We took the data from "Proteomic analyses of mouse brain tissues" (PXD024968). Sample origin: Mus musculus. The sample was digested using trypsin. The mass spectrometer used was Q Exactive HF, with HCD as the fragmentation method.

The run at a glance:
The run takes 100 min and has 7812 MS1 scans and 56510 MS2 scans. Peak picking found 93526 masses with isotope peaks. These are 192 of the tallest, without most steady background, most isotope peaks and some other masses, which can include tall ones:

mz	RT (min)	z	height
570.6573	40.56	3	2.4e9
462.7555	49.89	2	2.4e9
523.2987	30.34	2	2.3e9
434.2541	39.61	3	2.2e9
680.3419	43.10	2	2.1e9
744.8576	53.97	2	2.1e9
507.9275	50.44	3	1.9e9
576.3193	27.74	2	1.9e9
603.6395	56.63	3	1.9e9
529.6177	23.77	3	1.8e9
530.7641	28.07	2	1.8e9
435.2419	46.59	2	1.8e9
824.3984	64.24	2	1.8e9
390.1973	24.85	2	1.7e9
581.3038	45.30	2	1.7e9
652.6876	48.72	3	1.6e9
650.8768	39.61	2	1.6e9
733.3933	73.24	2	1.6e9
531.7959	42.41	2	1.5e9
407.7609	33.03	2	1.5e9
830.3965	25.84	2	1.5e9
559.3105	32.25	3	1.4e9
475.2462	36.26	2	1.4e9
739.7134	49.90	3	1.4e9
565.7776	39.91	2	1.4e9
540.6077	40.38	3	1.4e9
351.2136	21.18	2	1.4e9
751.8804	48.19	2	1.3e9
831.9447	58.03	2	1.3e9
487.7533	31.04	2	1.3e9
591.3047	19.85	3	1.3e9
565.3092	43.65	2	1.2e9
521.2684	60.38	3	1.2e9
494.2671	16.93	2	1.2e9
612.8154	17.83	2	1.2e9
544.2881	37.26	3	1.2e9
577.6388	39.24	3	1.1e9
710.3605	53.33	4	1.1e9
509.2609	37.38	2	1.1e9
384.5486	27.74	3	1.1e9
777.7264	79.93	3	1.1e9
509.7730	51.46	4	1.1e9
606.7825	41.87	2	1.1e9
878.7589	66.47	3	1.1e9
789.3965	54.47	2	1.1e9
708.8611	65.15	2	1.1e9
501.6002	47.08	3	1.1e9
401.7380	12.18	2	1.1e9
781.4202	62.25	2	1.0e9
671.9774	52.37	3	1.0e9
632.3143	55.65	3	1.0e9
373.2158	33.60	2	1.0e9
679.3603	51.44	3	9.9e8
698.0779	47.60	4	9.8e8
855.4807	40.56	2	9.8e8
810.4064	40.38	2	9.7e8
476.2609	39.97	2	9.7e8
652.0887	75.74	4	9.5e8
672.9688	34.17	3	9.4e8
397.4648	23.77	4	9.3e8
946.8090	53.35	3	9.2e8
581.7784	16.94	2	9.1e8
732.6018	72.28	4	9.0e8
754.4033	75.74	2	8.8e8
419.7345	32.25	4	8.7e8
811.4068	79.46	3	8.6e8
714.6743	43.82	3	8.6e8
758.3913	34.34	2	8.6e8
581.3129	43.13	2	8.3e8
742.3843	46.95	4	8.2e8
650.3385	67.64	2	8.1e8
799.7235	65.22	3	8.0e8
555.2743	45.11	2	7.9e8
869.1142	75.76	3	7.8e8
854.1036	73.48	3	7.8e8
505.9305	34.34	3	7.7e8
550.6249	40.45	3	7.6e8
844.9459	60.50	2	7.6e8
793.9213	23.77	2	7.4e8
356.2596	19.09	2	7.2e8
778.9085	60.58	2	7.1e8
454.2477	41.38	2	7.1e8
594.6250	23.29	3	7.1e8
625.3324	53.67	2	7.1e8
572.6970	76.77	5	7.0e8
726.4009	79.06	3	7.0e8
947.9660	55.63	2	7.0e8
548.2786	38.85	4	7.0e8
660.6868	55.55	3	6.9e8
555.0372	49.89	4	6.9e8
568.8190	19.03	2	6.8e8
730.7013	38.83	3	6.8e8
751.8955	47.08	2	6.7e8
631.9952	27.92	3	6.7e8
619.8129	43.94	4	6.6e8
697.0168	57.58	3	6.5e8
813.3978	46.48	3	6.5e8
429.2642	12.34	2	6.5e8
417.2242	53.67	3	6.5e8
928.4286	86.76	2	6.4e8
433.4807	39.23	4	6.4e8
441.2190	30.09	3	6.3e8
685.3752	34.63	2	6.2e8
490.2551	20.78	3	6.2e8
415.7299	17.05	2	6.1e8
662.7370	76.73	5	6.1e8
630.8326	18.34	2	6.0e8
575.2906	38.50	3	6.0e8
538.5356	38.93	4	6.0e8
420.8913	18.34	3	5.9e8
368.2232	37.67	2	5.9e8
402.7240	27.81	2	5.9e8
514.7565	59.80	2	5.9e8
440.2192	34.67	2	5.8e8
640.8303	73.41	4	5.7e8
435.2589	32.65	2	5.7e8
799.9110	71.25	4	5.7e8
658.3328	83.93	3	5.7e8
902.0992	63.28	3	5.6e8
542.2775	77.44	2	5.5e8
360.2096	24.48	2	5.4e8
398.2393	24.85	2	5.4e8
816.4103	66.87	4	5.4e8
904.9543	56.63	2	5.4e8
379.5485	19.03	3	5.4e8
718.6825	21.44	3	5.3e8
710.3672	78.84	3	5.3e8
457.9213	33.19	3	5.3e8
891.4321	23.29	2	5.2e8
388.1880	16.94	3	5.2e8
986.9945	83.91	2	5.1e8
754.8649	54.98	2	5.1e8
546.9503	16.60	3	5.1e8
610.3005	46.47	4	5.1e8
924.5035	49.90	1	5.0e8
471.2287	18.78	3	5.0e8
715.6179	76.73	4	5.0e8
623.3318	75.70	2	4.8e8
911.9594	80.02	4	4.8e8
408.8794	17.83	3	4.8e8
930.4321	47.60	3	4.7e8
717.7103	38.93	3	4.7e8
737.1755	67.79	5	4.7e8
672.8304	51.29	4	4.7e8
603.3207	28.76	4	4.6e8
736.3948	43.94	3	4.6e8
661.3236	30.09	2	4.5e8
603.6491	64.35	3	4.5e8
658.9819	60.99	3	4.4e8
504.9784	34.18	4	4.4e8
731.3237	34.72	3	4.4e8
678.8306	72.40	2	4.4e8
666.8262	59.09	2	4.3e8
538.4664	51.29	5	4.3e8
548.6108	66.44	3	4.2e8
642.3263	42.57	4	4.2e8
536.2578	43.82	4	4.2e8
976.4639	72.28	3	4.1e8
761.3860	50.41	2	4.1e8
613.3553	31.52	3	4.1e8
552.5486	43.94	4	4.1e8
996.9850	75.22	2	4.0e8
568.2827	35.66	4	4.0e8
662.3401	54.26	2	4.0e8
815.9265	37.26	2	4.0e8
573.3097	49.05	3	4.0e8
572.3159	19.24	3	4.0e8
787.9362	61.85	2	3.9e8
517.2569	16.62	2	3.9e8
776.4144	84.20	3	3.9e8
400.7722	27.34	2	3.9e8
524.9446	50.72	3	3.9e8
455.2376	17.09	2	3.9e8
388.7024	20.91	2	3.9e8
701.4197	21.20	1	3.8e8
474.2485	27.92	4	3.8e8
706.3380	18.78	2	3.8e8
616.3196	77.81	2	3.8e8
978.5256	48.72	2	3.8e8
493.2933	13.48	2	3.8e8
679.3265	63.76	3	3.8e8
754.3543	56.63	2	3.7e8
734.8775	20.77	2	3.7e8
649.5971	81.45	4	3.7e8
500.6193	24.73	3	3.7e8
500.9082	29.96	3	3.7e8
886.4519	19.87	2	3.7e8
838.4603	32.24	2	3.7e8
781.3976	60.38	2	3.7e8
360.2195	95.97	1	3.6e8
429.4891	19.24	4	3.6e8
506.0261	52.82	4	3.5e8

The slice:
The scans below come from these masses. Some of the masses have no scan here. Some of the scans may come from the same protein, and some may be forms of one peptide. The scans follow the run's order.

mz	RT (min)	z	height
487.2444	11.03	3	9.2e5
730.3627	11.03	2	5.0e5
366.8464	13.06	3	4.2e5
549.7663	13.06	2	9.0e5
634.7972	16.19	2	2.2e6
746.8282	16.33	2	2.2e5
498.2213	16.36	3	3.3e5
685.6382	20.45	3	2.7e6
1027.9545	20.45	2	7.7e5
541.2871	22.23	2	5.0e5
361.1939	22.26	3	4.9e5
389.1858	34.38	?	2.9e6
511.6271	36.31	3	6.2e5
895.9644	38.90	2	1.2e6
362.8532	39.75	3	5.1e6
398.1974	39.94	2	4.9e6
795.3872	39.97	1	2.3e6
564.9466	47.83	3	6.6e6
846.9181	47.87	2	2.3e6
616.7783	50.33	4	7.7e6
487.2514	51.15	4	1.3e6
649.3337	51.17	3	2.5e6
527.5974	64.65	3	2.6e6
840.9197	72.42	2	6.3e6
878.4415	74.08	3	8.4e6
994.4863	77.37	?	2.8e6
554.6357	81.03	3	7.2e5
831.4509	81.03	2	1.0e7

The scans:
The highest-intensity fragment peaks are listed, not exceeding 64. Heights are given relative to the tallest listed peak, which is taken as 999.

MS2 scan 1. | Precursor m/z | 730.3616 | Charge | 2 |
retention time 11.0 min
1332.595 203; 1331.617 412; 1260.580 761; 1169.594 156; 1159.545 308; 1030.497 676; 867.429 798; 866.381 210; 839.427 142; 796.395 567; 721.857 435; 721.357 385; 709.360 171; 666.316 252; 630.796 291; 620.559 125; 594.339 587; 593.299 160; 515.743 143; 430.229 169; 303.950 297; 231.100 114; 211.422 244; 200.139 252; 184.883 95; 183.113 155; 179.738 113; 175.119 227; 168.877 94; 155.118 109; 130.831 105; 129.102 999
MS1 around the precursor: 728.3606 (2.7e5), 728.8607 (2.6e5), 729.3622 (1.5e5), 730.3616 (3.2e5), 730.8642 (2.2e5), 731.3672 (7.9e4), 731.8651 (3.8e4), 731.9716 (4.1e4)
Candidate peptides:
1. KATEYASDQKYR (confidence 99%)
Peaks accounted for: 175.119: y1; 594.339: y4; 709.360: y5; 796.395: y6; 867.429: y7; 1030.497: y8; 515.743: y8^2; 1159.545: y9; 1260.580: y10; 630.796: y10^2; 1331.617: y11; 666.316: y11^2; 200.139: b2; 430.229: b4; 593.299: b5; 866.381: b8; 183.113: b2-17; 721.357: precursor-18^2; 721.857: precursor-17^2; 231.100: int(TE)

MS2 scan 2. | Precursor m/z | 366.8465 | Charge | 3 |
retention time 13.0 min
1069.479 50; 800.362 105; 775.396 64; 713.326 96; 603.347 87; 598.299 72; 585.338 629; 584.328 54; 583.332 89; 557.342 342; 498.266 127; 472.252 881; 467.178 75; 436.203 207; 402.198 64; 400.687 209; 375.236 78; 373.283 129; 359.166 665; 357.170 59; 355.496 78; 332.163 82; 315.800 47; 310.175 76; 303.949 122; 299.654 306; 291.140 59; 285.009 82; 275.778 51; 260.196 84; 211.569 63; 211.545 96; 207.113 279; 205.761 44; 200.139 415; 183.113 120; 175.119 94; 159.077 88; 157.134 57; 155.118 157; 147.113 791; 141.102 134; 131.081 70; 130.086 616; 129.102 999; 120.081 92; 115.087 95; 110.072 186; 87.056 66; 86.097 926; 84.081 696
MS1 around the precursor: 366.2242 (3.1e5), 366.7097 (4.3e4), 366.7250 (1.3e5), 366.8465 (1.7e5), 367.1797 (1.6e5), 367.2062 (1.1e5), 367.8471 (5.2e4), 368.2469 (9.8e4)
Candidate peptides:
1. NIASDC[Carbamidomethyl]KYK (confidence 99%)
Peaks accounted for: 147.113: y1; 310.175: y2; 598.299: y4; 299.654: y4^2; 713.326: y5; 357.170: y5^2; 800.362: y6; 400.687: y6^2; 436.203: y7^2; 129.102: y1-18; 130.086: y1-17; 291.140: y4-17^2; 87.056: a1; 200.139: a2; 84.081: immonium K-17; 86.097: immonium L/I

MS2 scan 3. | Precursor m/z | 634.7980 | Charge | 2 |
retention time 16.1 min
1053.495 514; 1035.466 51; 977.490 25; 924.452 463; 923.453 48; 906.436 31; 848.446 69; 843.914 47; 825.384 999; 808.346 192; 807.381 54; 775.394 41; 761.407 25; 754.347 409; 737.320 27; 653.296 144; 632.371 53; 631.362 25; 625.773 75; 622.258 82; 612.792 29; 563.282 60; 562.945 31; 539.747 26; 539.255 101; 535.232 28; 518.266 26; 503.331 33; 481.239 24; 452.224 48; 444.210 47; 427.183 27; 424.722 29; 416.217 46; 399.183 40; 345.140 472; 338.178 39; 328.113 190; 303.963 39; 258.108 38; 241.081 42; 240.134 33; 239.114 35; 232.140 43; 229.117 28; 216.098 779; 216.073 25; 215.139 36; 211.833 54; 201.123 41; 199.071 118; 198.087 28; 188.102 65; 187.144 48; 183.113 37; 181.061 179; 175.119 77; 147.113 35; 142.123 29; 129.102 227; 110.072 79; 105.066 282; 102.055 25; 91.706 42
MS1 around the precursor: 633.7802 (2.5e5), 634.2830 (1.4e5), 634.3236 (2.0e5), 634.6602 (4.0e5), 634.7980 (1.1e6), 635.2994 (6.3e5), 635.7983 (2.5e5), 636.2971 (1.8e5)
Candidate peptides:
1. SQEVATNSNYR (confidence 99%)
Peaks accounted for: 175.119: y1; 338.178: y2; 452.224: y3; 539.255: y4; 653.296: y5; 754.347: y6; 825.384: y7; 924.452: y8; 1053.495: y9; 216.098: b2; 345.140: b3; 444.210: b4; 737.320: y6-17; 906.436: y8-18; 198.087: b2-18; 199.071: b2-17; 328.113: b3-17; 427.183: b4-17; 188.102: a2; 201.123: int(EV-28); 229.117: int(EV); 258.108: int(QE); 102.055: immonium E

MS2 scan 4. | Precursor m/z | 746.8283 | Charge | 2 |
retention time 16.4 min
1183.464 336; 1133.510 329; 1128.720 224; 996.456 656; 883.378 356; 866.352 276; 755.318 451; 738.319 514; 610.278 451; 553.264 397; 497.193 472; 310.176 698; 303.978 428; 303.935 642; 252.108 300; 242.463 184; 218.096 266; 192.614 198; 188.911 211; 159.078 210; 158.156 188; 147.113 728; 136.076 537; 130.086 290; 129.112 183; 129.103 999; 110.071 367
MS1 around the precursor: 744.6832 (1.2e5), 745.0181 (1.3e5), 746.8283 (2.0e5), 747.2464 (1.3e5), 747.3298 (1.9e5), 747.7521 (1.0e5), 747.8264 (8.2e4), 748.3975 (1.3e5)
Candidate peptides:
1. NMNHIQSDNEYK (confidence 99%)
Peaks accounted for: 147.113: y1; 310.176: y2; 553.264: y4; 755.318: y6; 883.378: y7; 996.456: y8; 1133.510: y9; 497.193: b4; 610.278: b5; 1183.464: b10; 129.103: y1-18; 130.086: y1-17; 866.352: y7-17; 218.096: a2; 738.319: precursor-17^2; 252.108: int(NH); 110.071: immonium H; 136.076: immonium Y

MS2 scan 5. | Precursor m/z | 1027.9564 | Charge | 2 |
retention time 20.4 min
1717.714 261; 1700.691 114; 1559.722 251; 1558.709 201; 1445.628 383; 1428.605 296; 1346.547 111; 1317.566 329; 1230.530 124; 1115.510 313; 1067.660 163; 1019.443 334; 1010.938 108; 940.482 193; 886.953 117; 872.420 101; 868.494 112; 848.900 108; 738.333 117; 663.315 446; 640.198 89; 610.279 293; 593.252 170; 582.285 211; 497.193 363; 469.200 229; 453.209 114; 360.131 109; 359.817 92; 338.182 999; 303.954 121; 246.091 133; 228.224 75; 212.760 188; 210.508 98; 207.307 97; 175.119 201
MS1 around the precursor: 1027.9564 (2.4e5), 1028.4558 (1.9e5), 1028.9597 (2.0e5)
Relative to scan 4, this peptide measures about 562.26 Da heavier. Recurring here: scan 4's b4 and b5. Shifted by that mass: scan 4's y2 to 872.420 (y6 here), y4 to 1115.510 (y8 here), y6 to 1317.566 (y10 here), y7 to 1445.628 (y11 here), y8 to 1558.709 (y12 here).
Candidate peptides:
1. NMNHIQSDNEYKQDYR (confidence 99%)
Peaks accounted for: 175.119: y1; 338.182: y2; 453.209: y3; 872.420: y6; 1115.510: y8; 1230.530: y9; 1317.566: y10; 1445.628: y11; 1558.709: y12; 246.091: b2; 360.131: b3; 497.193: b4; 610.279: b5; 738.333: b6; 1346.547: b11; 1717.714: b14; 1428.605: y11-17; 593.252: b5-17; 1700.691: b14-17; 469.200: a4; 582.285: a5; 1019.443: precursor-17^2; 1559.722: y12 isotope

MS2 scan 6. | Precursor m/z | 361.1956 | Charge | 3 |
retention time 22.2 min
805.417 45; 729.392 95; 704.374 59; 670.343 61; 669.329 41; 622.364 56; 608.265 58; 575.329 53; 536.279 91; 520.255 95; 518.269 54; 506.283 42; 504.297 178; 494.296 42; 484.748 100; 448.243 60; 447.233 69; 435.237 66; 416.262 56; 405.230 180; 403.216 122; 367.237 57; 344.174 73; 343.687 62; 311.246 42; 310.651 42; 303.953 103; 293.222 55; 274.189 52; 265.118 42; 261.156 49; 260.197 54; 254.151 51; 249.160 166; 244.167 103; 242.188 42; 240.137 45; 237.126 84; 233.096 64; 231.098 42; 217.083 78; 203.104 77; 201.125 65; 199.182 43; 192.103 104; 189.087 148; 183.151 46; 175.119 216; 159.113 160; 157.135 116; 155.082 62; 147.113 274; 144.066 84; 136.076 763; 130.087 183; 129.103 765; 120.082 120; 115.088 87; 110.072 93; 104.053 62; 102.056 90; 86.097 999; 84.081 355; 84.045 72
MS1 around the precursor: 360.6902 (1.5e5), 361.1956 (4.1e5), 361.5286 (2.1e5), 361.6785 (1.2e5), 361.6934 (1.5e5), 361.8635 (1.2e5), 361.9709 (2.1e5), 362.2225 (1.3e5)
Candidate peptides:
1. LYTEKWNK (confidence 99%)
Peaks accounted for: 147.113: y1; 261.156: y2; 447.233: y3; 575.329: y4; 704.374: y5; 805.417: y6; 403.216: y6^2; 484.748: y7^2; 129.103: y1-18; 130.087: y1-17; 343.687: y5-18^2; 344.174: y5-17^2; 249.160: a2; 84.045: immonium E-18; 84.081: immonium K-17; 86.097: immonium L/I; 102.056: immonium E; 136.076: immonium Y

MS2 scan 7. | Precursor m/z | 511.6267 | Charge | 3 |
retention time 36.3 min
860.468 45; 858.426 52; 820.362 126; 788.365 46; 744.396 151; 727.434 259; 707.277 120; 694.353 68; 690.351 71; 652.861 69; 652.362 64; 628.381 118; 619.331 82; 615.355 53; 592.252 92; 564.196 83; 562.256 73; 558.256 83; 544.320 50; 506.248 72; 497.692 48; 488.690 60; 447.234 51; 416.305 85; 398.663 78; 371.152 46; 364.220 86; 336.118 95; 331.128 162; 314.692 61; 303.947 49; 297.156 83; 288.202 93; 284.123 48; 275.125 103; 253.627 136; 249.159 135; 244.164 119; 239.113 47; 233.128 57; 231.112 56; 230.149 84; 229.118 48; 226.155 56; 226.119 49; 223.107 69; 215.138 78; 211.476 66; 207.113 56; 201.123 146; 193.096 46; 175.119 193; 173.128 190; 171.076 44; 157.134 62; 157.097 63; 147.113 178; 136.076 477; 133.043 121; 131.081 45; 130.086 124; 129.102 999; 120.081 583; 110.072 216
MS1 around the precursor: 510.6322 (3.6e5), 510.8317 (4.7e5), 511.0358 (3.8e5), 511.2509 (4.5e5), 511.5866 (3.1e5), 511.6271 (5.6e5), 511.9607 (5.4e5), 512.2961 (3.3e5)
Candidate peptides:
1. TKGYDLKPDAIAIK (confidence 60%)
Peaks accounted for: 147.113: y1; 727.434: y7; 364.220: y7^2; 652.362: y12^2; 230.149: b2; 129.102: y1-18; 130.086: y1-17; 136.076: immonium Y; 652.861: y12^2 isotope

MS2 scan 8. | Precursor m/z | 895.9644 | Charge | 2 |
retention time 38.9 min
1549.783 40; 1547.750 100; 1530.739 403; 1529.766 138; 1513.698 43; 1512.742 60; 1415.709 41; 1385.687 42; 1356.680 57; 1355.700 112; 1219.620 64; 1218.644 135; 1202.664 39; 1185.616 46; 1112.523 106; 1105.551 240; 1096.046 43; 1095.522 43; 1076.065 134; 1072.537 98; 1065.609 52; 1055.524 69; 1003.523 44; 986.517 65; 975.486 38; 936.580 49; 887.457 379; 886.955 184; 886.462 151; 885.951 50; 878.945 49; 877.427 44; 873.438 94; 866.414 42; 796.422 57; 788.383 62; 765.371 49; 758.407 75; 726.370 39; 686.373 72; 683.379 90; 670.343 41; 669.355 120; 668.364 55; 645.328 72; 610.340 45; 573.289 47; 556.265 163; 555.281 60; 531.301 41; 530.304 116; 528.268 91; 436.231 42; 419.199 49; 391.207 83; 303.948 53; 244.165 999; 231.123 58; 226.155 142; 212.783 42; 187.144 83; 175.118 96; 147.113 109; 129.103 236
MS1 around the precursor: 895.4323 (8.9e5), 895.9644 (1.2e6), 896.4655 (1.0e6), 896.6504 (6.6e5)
Candidate peptides:
1. QLGHHIGFLSVQDDPK (confidence 90%)
Peaks accounted for: 147.113: y1; 244.165: y2; 788.383: y7; 1105.551: y10; 1218.644: y11; 1355.700: y12; 1549.783: y14; 436.231: b4; 573.289: b5; 686.373: b6; 1547.750: b14; 129.103: y1-18; 226.155: y2-18; 419.199: b4-17; 555.281: b5-18; 556.265: b5-17; 668.364: b6-18; 669.355: b6-17; 726.370: b7-17; 873.438: b8-17; 986.517: b9-17; 1415.709: b13-17; 1529.766: b14-18; 1530.739: b14-17; 765.371: b14-18^2; 886.955: precursor-18^2; 887.457: precursor-17^2

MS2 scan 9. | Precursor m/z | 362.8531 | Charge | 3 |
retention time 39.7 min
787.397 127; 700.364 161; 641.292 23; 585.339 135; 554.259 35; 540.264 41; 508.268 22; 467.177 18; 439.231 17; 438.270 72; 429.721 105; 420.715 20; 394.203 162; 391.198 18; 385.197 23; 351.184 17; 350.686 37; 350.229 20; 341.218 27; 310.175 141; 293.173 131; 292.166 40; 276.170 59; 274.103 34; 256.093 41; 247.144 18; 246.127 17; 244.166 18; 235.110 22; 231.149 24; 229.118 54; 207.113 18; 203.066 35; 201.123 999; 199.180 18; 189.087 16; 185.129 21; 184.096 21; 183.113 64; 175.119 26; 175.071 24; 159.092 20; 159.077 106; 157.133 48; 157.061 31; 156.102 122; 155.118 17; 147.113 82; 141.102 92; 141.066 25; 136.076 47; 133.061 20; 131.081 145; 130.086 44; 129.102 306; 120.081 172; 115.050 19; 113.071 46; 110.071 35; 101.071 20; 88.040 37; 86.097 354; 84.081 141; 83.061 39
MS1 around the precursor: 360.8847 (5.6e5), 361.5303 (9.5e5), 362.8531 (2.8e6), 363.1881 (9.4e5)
Candidate peptides:
1. DIASDFKYK (confidence 99%)
Peaks accounted for: 147.113: y1; 310.175: y2; 438.270: y3; 585.339: y4; 293.173: y4^2; 700.364: y5; 350.686: y5^2; 787.397: y6; 394.203: y6^2; 429.721: y7^2; 229.118: b2; 129.102: y1-18; 130.086: y1-17; 292.166: y2-18; 385.197: y6-18^2; 420.715: y7-18^2; 88.040: a1; 201.123: a2; 131.081: int(AS-28); 141.066: int(AS-18); 157.133: int(IA-28); 159.077: int(AS); 175.071: int(SD-28); 185.129: int(IA); 203.066: int(SD); 256.093: int(ASD-18); 274.103: int(ASD); 276.170: int(FK); 391.198: int(DFK); 439.231: int(FKY); 554.259: int(DFKY); 84.081: immonium K-17; 86.097: immonium L/I; 120.081: immonium F; 136.076: immonium Y

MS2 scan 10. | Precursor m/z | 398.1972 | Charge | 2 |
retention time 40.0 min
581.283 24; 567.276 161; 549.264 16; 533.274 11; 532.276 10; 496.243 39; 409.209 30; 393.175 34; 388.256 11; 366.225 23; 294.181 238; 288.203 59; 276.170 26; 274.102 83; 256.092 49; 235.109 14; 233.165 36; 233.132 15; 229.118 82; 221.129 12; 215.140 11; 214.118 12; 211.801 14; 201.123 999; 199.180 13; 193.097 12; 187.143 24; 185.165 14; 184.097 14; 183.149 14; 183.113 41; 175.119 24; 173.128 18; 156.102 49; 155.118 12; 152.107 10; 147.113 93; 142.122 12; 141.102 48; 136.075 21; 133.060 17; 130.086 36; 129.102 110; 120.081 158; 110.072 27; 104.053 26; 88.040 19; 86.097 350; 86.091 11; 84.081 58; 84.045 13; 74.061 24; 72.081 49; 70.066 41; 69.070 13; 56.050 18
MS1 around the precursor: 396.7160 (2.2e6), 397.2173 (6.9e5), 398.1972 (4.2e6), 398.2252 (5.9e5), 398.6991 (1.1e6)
Relative to scan 9, the neutral mass is about 291.16 Da lighter. The peaks in common include scan 9's b2 and y1. Moved by the same mass: scan 9's y4 to 294.181 (y2 here), y5 to 409.209 (y3 here), y6 to 496.243 (y4 here).
Candidate peptides:
1. DIASDFK (confidence 99%)
Peaks accounted for: 147.113: y1; 294.181: y2; 409.209: y3; 496.243: y4; 567.276: y5; 229.118: b2; 129.102: y1-18; 130.086: y1-17; 276.170: y2-18; 549.264: y5-18; 88.040: a1; 201.123: a2; 256.092: int(ASD-18); 274.102: int(ASD); 84.081: immonium K-17; 86.097: immonium L/I; 120.081: immonium F

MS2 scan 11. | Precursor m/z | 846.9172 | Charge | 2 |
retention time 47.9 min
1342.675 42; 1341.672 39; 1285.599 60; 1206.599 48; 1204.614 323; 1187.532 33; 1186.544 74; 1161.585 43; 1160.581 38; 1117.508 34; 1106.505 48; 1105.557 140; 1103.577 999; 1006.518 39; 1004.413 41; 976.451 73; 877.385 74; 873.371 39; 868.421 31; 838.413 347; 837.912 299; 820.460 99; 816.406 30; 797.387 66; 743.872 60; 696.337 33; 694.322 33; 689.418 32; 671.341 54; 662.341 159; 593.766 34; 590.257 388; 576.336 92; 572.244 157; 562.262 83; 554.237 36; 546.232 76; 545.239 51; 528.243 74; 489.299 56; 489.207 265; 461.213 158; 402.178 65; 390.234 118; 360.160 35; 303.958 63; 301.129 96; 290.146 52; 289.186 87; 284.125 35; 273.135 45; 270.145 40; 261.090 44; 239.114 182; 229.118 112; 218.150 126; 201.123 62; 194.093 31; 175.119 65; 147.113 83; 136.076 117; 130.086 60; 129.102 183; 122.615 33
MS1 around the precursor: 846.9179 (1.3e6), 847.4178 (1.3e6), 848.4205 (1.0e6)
Candidate peptides:
1. TSYHTPADMLSVTAAK (confidence 99%)
Peaks accounted for: 147.113: y1; 218.150: y2; 289.186: y3; 390.234: y4; 489.299: y5; 576.336: y6; 689.418: y7; 820.460: y8; 1006.518: y10; 1103.577: y11; 1204.614: y12; 1341.672: y13; 671.341: y13^2; 489.207: b4; 590.257: b5; 873.371: b8; 1004.413: b9; 1117.508: b10; 129.102: y1-18; 130.086: y1-17; 201.123: y2-17; 662.341: y13-18^2; 743.872: y14-18^2; 572.244: b5-18; 593.766: b11-18^2; 1285.599: b12-18; 461.213: a4; 562.262: a5; 837.912: precursor-18^2; 838.413: precursor-17^2; 239.114: int(HT); 270.145: int(TPA); 273.135: int(YH-28); 284.125: int(PAD); 301.129: int(YH); 360.160: int(DML); 402.178: int(YHT); 136.076: immonium Y; 1342.675: y13 isotope

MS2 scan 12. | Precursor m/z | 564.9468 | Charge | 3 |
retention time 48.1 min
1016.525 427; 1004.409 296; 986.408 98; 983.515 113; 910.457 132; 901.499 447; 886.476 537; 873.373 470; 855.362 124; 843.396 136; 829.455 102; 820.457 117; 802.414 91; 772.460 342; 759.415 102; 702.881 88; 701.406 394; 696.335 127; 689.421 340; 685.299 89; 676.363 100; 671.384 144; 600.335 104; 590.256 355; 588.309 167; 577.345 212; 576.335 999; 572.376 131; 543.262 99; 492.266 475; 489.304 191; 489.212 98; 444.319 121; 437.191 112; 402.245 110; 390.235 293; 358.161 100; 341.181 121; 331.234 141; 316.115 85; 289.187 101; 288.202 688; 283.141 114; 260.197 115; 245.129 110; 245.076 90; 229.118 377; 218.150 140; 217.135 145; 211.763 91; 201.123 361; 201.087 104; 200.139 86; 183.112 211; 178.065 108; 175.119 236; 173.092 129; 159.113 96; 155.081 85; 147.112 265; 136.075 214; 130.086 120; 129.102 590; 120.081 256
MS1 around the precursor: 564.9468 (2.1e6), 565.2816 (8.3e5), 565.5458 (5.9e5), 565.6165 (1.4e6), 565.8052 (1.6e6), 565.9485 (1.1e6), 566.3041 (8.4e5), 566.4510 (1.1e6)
The same neutral mass as scan 11, in a different charge state and at about the same time. Recurring here: that scan's y1, y2, y3, y4, y5, y6, y7 and y8.
Candidate peptides:
1. TSYHTPADMLSVTAAK (confidence 99%)
Peaks accounted for: 147.112: y1; 218.150: y2; 289.187: y3; 390.235: y4; 489.304: y5; 576.335: y6; 689.421: y7; 820.457: y8; 489.212: b4; 590.256: b5; 873.373: b8; 437.191: b8^2; 1004.409: b9; 129.102: y1-18; 130.086: y1-17; 200.139: y2-18; 201.123: y2-17; 855.362: b8-18; 986.408: b9-18; 136.075: immonium Y
Likely co-fragmented peptide: LDEAEQLALK (2+, m/z 565.31): 229.118: b2; 260.197: y2; 331.234: y3; 358.161: b3; 444.319: y4; 572.376: y5; 772.460: y7; 901.499: y8; 1016.525: y9

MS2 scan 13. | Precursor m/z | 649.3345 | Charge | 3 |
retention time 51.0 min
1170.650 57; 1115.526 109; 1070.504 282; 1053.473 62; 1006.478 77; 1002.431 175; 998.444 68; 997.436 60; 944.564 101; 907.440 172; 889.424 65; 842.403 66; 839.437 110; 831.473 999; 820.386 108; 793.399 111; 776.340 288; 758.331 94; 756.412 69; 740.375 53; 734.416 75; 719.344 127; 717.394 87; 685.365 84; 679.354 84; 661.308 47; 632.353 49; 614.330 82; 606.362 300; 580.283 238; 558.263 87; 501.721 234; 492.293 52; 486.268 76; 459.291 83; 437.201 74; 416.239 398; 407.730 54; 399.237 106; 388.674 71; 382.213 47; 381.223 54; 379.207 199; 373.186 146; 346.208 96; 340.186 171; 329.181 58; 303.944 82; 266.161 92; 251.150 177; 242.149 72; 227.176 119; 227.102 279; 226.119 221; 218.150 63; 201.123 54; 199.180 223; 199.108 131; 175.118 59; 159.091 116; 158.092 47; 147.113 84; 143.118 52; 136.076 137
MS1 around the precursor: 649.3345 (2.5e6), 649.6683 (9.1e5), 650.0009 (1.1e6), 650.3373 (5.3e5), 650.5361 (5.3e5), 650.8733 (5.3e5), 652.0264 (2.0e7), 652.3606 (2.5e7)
Candidate peptides:
1. HKYTMDPELPQFIQAK (confidence 99%)
Peaks accounted for: 147.113: y1; 218.150: y2; 346.208: y3; 459.291: y4; 606.362: y5; 734.416: y6; 831.473: y7; 416.239: y7^2; 944.564: y8; 1170.650: y10; 266.161: b2; 661.308: b5; 776.340: b6; 388.674: b6^2; 437.201: b7^2; 1002.431: b8; 501.721: b8^2; 1115.526: b9; 558.263: b9^2; 201.123: y2-17; 329.181: y3-17; 717.394: y6-17; 407.730: y7-17^2; 758.331: b6-18; 199.108: int(PE-28); 226.119: int(PQ); 227.102: int(PE); 242.149: int(IQ); 340.186: int(PEL); 373.186: int(PQF); 486.268: int(LPQF); 614.330: int(PQFIQ); 685.365: int(PQFIQA); 136.076: immonium Y
Likely co-fragmented peptide: LLYNNVSNFGR (2+, m/z 648.84): 175.118: y1; 227.176: b2; 379.207: y3; 580.283: y5; 679.354: y6; 793.399: y7; 907.440: y8; 1070.504: y9

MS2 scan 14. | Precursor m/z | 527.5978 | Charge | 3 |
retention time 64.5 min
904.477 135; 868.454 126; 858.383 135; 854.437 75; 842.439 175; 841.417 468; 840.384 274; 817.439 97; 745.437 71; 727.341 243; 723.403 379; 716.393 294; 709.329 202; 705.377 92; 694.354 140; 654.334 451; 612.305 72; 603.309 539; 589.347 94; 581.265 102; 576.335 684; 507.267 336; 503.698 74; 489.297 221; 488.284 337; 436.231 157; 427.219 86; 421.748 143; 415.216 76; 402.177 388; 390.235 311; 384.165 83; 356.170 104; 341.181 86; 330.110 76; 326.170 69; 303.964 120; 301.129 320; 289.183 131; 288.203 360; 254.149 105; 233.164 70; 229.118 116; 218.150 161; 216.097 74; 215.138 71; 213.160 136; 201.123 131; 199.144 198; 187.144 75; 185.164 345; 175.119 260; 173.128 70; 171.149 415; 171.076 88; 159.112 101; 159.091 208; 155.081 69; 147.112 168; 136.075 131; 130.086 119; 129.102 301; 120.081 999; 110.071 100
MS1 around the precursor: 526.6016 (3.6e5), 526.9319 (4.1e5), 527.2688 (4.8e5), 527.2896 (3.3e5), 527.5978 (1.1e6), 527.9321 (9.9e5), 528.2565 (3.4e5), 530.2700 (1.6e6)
Candidate peptides:
1. YHTPLDMFSVTAAK (confidence 99%)
Peaks accounted for: 147.112: y1; 218.150: y2; 289.183: y3; 390.235: y4; 576.335: y6; 723.403: y7; 854.437: y8; 301.129: b2; 402.177: b3; 727.341: b6; 858.383: b7; 129.102: y1-18; 130.086: y1-17; 201.123: y2-17; 384.165: b3-18; 709.329: b6-18; 229.118: int(LD); 326.170: int(PLD); 427.219: int(TPLD); 110.071: immonium H; 120.081: immonium F; 136.075: immonium Y
Likely co-fragmented peptide: GGTWFAGFGR (2+, m/z 528.26): 175.119: y1; 216.097: b3; 436.231: y4; 507.267: y5; 654.334: y6

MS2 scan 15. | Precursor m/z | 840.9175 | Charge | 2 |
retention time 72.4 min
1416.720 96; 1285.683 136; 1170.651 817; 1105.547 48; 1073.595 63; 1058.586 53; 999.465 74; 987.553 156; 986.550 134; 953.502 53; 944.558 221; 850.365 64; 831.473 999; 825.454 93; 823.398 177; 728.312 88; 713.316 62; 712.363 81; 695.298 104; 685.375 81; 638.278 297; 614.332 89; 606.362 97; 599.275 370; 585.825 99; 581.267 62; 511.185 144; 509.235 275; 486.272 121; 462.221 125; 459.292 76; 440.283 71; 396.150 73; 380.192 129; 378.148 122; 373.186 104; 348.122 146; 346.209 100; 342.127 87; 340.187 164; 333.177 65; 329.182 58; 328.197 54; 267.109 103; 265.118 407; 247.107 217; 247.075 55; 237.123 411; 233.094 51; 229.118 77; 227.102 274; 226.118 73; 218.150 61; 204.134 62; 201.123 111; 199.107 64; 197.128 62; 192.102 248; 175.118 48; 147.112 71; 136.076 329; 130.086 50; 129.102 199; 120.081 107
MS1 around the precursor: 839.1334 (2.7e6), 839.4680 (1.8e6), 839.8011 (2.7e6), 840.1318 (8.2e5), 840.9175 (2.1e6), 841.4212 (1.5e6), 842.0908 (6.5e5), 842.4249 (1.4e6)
Compared with scan 13, the neutral mass is about 265.16 Da lighter. The peaks in common include that scan's y1, y2, y3, y4, y5, y7, y8 and y10. Moved by the same mass: scan 13's b6 to 511.185 (b4 here), b9 to 850.365 (b7 here).
Candidate peptides:
1. YTMDPELPQFIQAK (confidence 99%)
Peaks accounted for: 147.112: y1; 218.150: y2; 346.209: y3; 459.292: y4; 606.362: y5; 831.473: y7; 944.558: y8; 1073.595: y9; 1170.651: y10; 585.825: y10^2; 1285.683: y11; 1416.720: y12; 265.118: b2; 511.185: b4; 850.365: b7; 129.102: y1-18; 130.086: y1-17; 201.123: y2-17; 328.197: y3-18; 329.182: y3-17; 247.107: b2-18; 378.148: b3-18; 237.123: a2; 199.107: int(PE-28); 226.118: int(PQ); 227.102: int(PE); 233.094: int(TM); 247.075: int(MD); 340.187: int(PEL); 342.127: int(DPE); 348.122: int(TMD); 373.186: int(PQF); 486.272: int(LPQF); 614.332: int(PQFIQ); 712.363: int(PELPQF); 120.081: immonium F; 136.076: immonium Y

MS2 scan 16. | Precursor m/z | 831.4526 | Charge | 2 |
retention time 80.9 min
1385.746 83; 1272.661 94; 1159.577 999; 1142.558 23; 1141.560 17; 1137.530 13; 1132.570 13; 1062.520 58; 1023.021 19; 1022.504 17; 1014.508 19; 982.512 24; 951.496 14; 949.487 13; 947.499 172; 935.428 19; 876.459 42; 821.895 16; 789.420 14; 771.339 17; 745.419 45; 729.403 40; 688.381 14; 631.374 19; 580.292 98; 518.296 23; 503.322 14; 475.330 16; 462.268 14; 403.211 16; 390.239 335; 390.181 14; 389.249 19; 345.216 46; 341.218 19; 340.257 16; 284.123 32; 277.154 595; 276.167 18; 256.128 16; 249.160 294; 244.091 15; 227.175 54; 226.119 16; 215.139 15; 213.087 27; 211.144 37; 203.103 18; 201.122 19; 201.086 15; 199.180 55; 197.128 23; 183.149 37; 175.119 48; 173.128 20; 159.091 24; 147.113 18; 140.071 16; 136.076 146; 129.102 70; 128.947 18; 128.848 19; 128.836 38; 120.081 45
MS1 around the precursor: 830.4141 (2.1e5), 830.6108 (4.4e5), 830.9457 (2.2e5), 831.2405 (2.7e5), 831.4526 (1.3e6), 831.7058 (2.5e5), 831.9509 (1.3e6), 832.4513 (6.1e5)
Candidate peptides:
1. YILLPDAMNIELTR (confidence 99%)
Peaks accounted for: 175.119: y1; 276.167: y2; 389.249: y3; 518.296: y4; 631.374: y5; 745.419: y6; 876.459: y7; 947.499: y8; 1062.520: y9; 1159.577: y10; 580.292: y10^2; 1272.661: y11; 1385.746: y12; 277.154: b2; 390.239: b3; 503.322: b4; 1141.560: y10-18; 1142.558: y10-17; 249.160: a2; 475.330: a4; 183.149: int(LP-28); 197.128: int(LT-18); 199.180: int(IL-28); 211.144: int(LP); 213.087: int(PD); 215.139: int(LT); 227.175: int(IL); 284.123: int(PDA); 340.257: int(ILL); 136.076: immonium Y

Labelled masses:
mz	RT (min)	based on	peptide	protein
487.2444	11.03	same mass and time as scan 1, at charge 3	KATEYASDQKYR	Neb
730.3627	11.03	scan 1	KATEYASDQKYR	Neb
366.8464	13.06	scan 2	NIASDC[Carbamidomethyl]KYK	Neb
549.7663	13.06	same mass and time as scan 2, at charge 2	NIASDC[Carbamidomethyl]KYK	Neb
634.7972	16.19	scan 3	SQEVATNSNYR	Neb
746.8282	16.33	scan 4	NMNHIQSDNEYK	Neb
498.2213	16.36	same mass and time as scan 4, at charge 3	NMNHIQSDNEYK	Neb
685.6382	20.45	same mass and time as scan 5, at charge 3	NMNHIQSDNEYKQDYR	Neb
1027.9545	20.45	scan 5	NMNHIQSDNEYKQDYR	Neb
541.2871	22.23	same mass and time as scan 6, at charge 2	LYTEKWNK	Neb
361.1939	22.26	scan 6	LYTEKWNK	Neb
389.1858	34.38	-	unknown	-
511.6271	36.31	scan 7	TKGYDLKPDAIAIK (uncertain)	Neb, if the peptide is right
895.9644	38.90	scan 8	QLGHHIGFLSVQDDPK	Neb
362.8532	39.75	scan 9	DIASDFKYK	Neb
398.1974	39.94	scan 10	DIASDFK	Neb
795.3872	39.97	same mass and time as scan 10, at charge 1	DIASDFK	Neb
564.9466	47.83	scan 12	TSYHTPADMLSVTAAK	Neb
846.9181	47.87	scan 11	TSYHTPADMLSVTAAK	Neb
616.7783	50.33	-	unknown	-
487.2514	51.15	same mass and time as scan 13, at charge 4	HKYTMDPELPQFIQAK	Neb
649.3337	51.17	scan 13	HKYTMDPELPQFIQAK	Neb
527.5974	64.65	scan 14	YHTPLDMFSVTAAK	Neb
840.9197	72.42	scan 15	YTMDPELPQFIQAK	Neb
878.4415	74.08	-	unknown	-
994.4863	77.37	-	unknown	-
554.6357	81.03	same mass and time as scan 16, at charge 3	YILLPDAMNIELTR	Neb
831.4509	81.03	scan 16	YILLPDAMNIELTR	Neb

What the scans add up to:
- Scans 1, 2, 3, 4, 5, 6, 8, 9, 10, 11, 12, 13, 14, 15 and 16: 14 peptides of Nebulin (Neb, A0A571BF58). These scans cover residues 1509-1524, 1564-1572, 1620-1633, 1635-1645, 1743-1750, 2106-2121, 2139-2168, 2189-2200, 2296-2304 and 2310-2325 of its 7523 residues. Scan 7 may belong here too.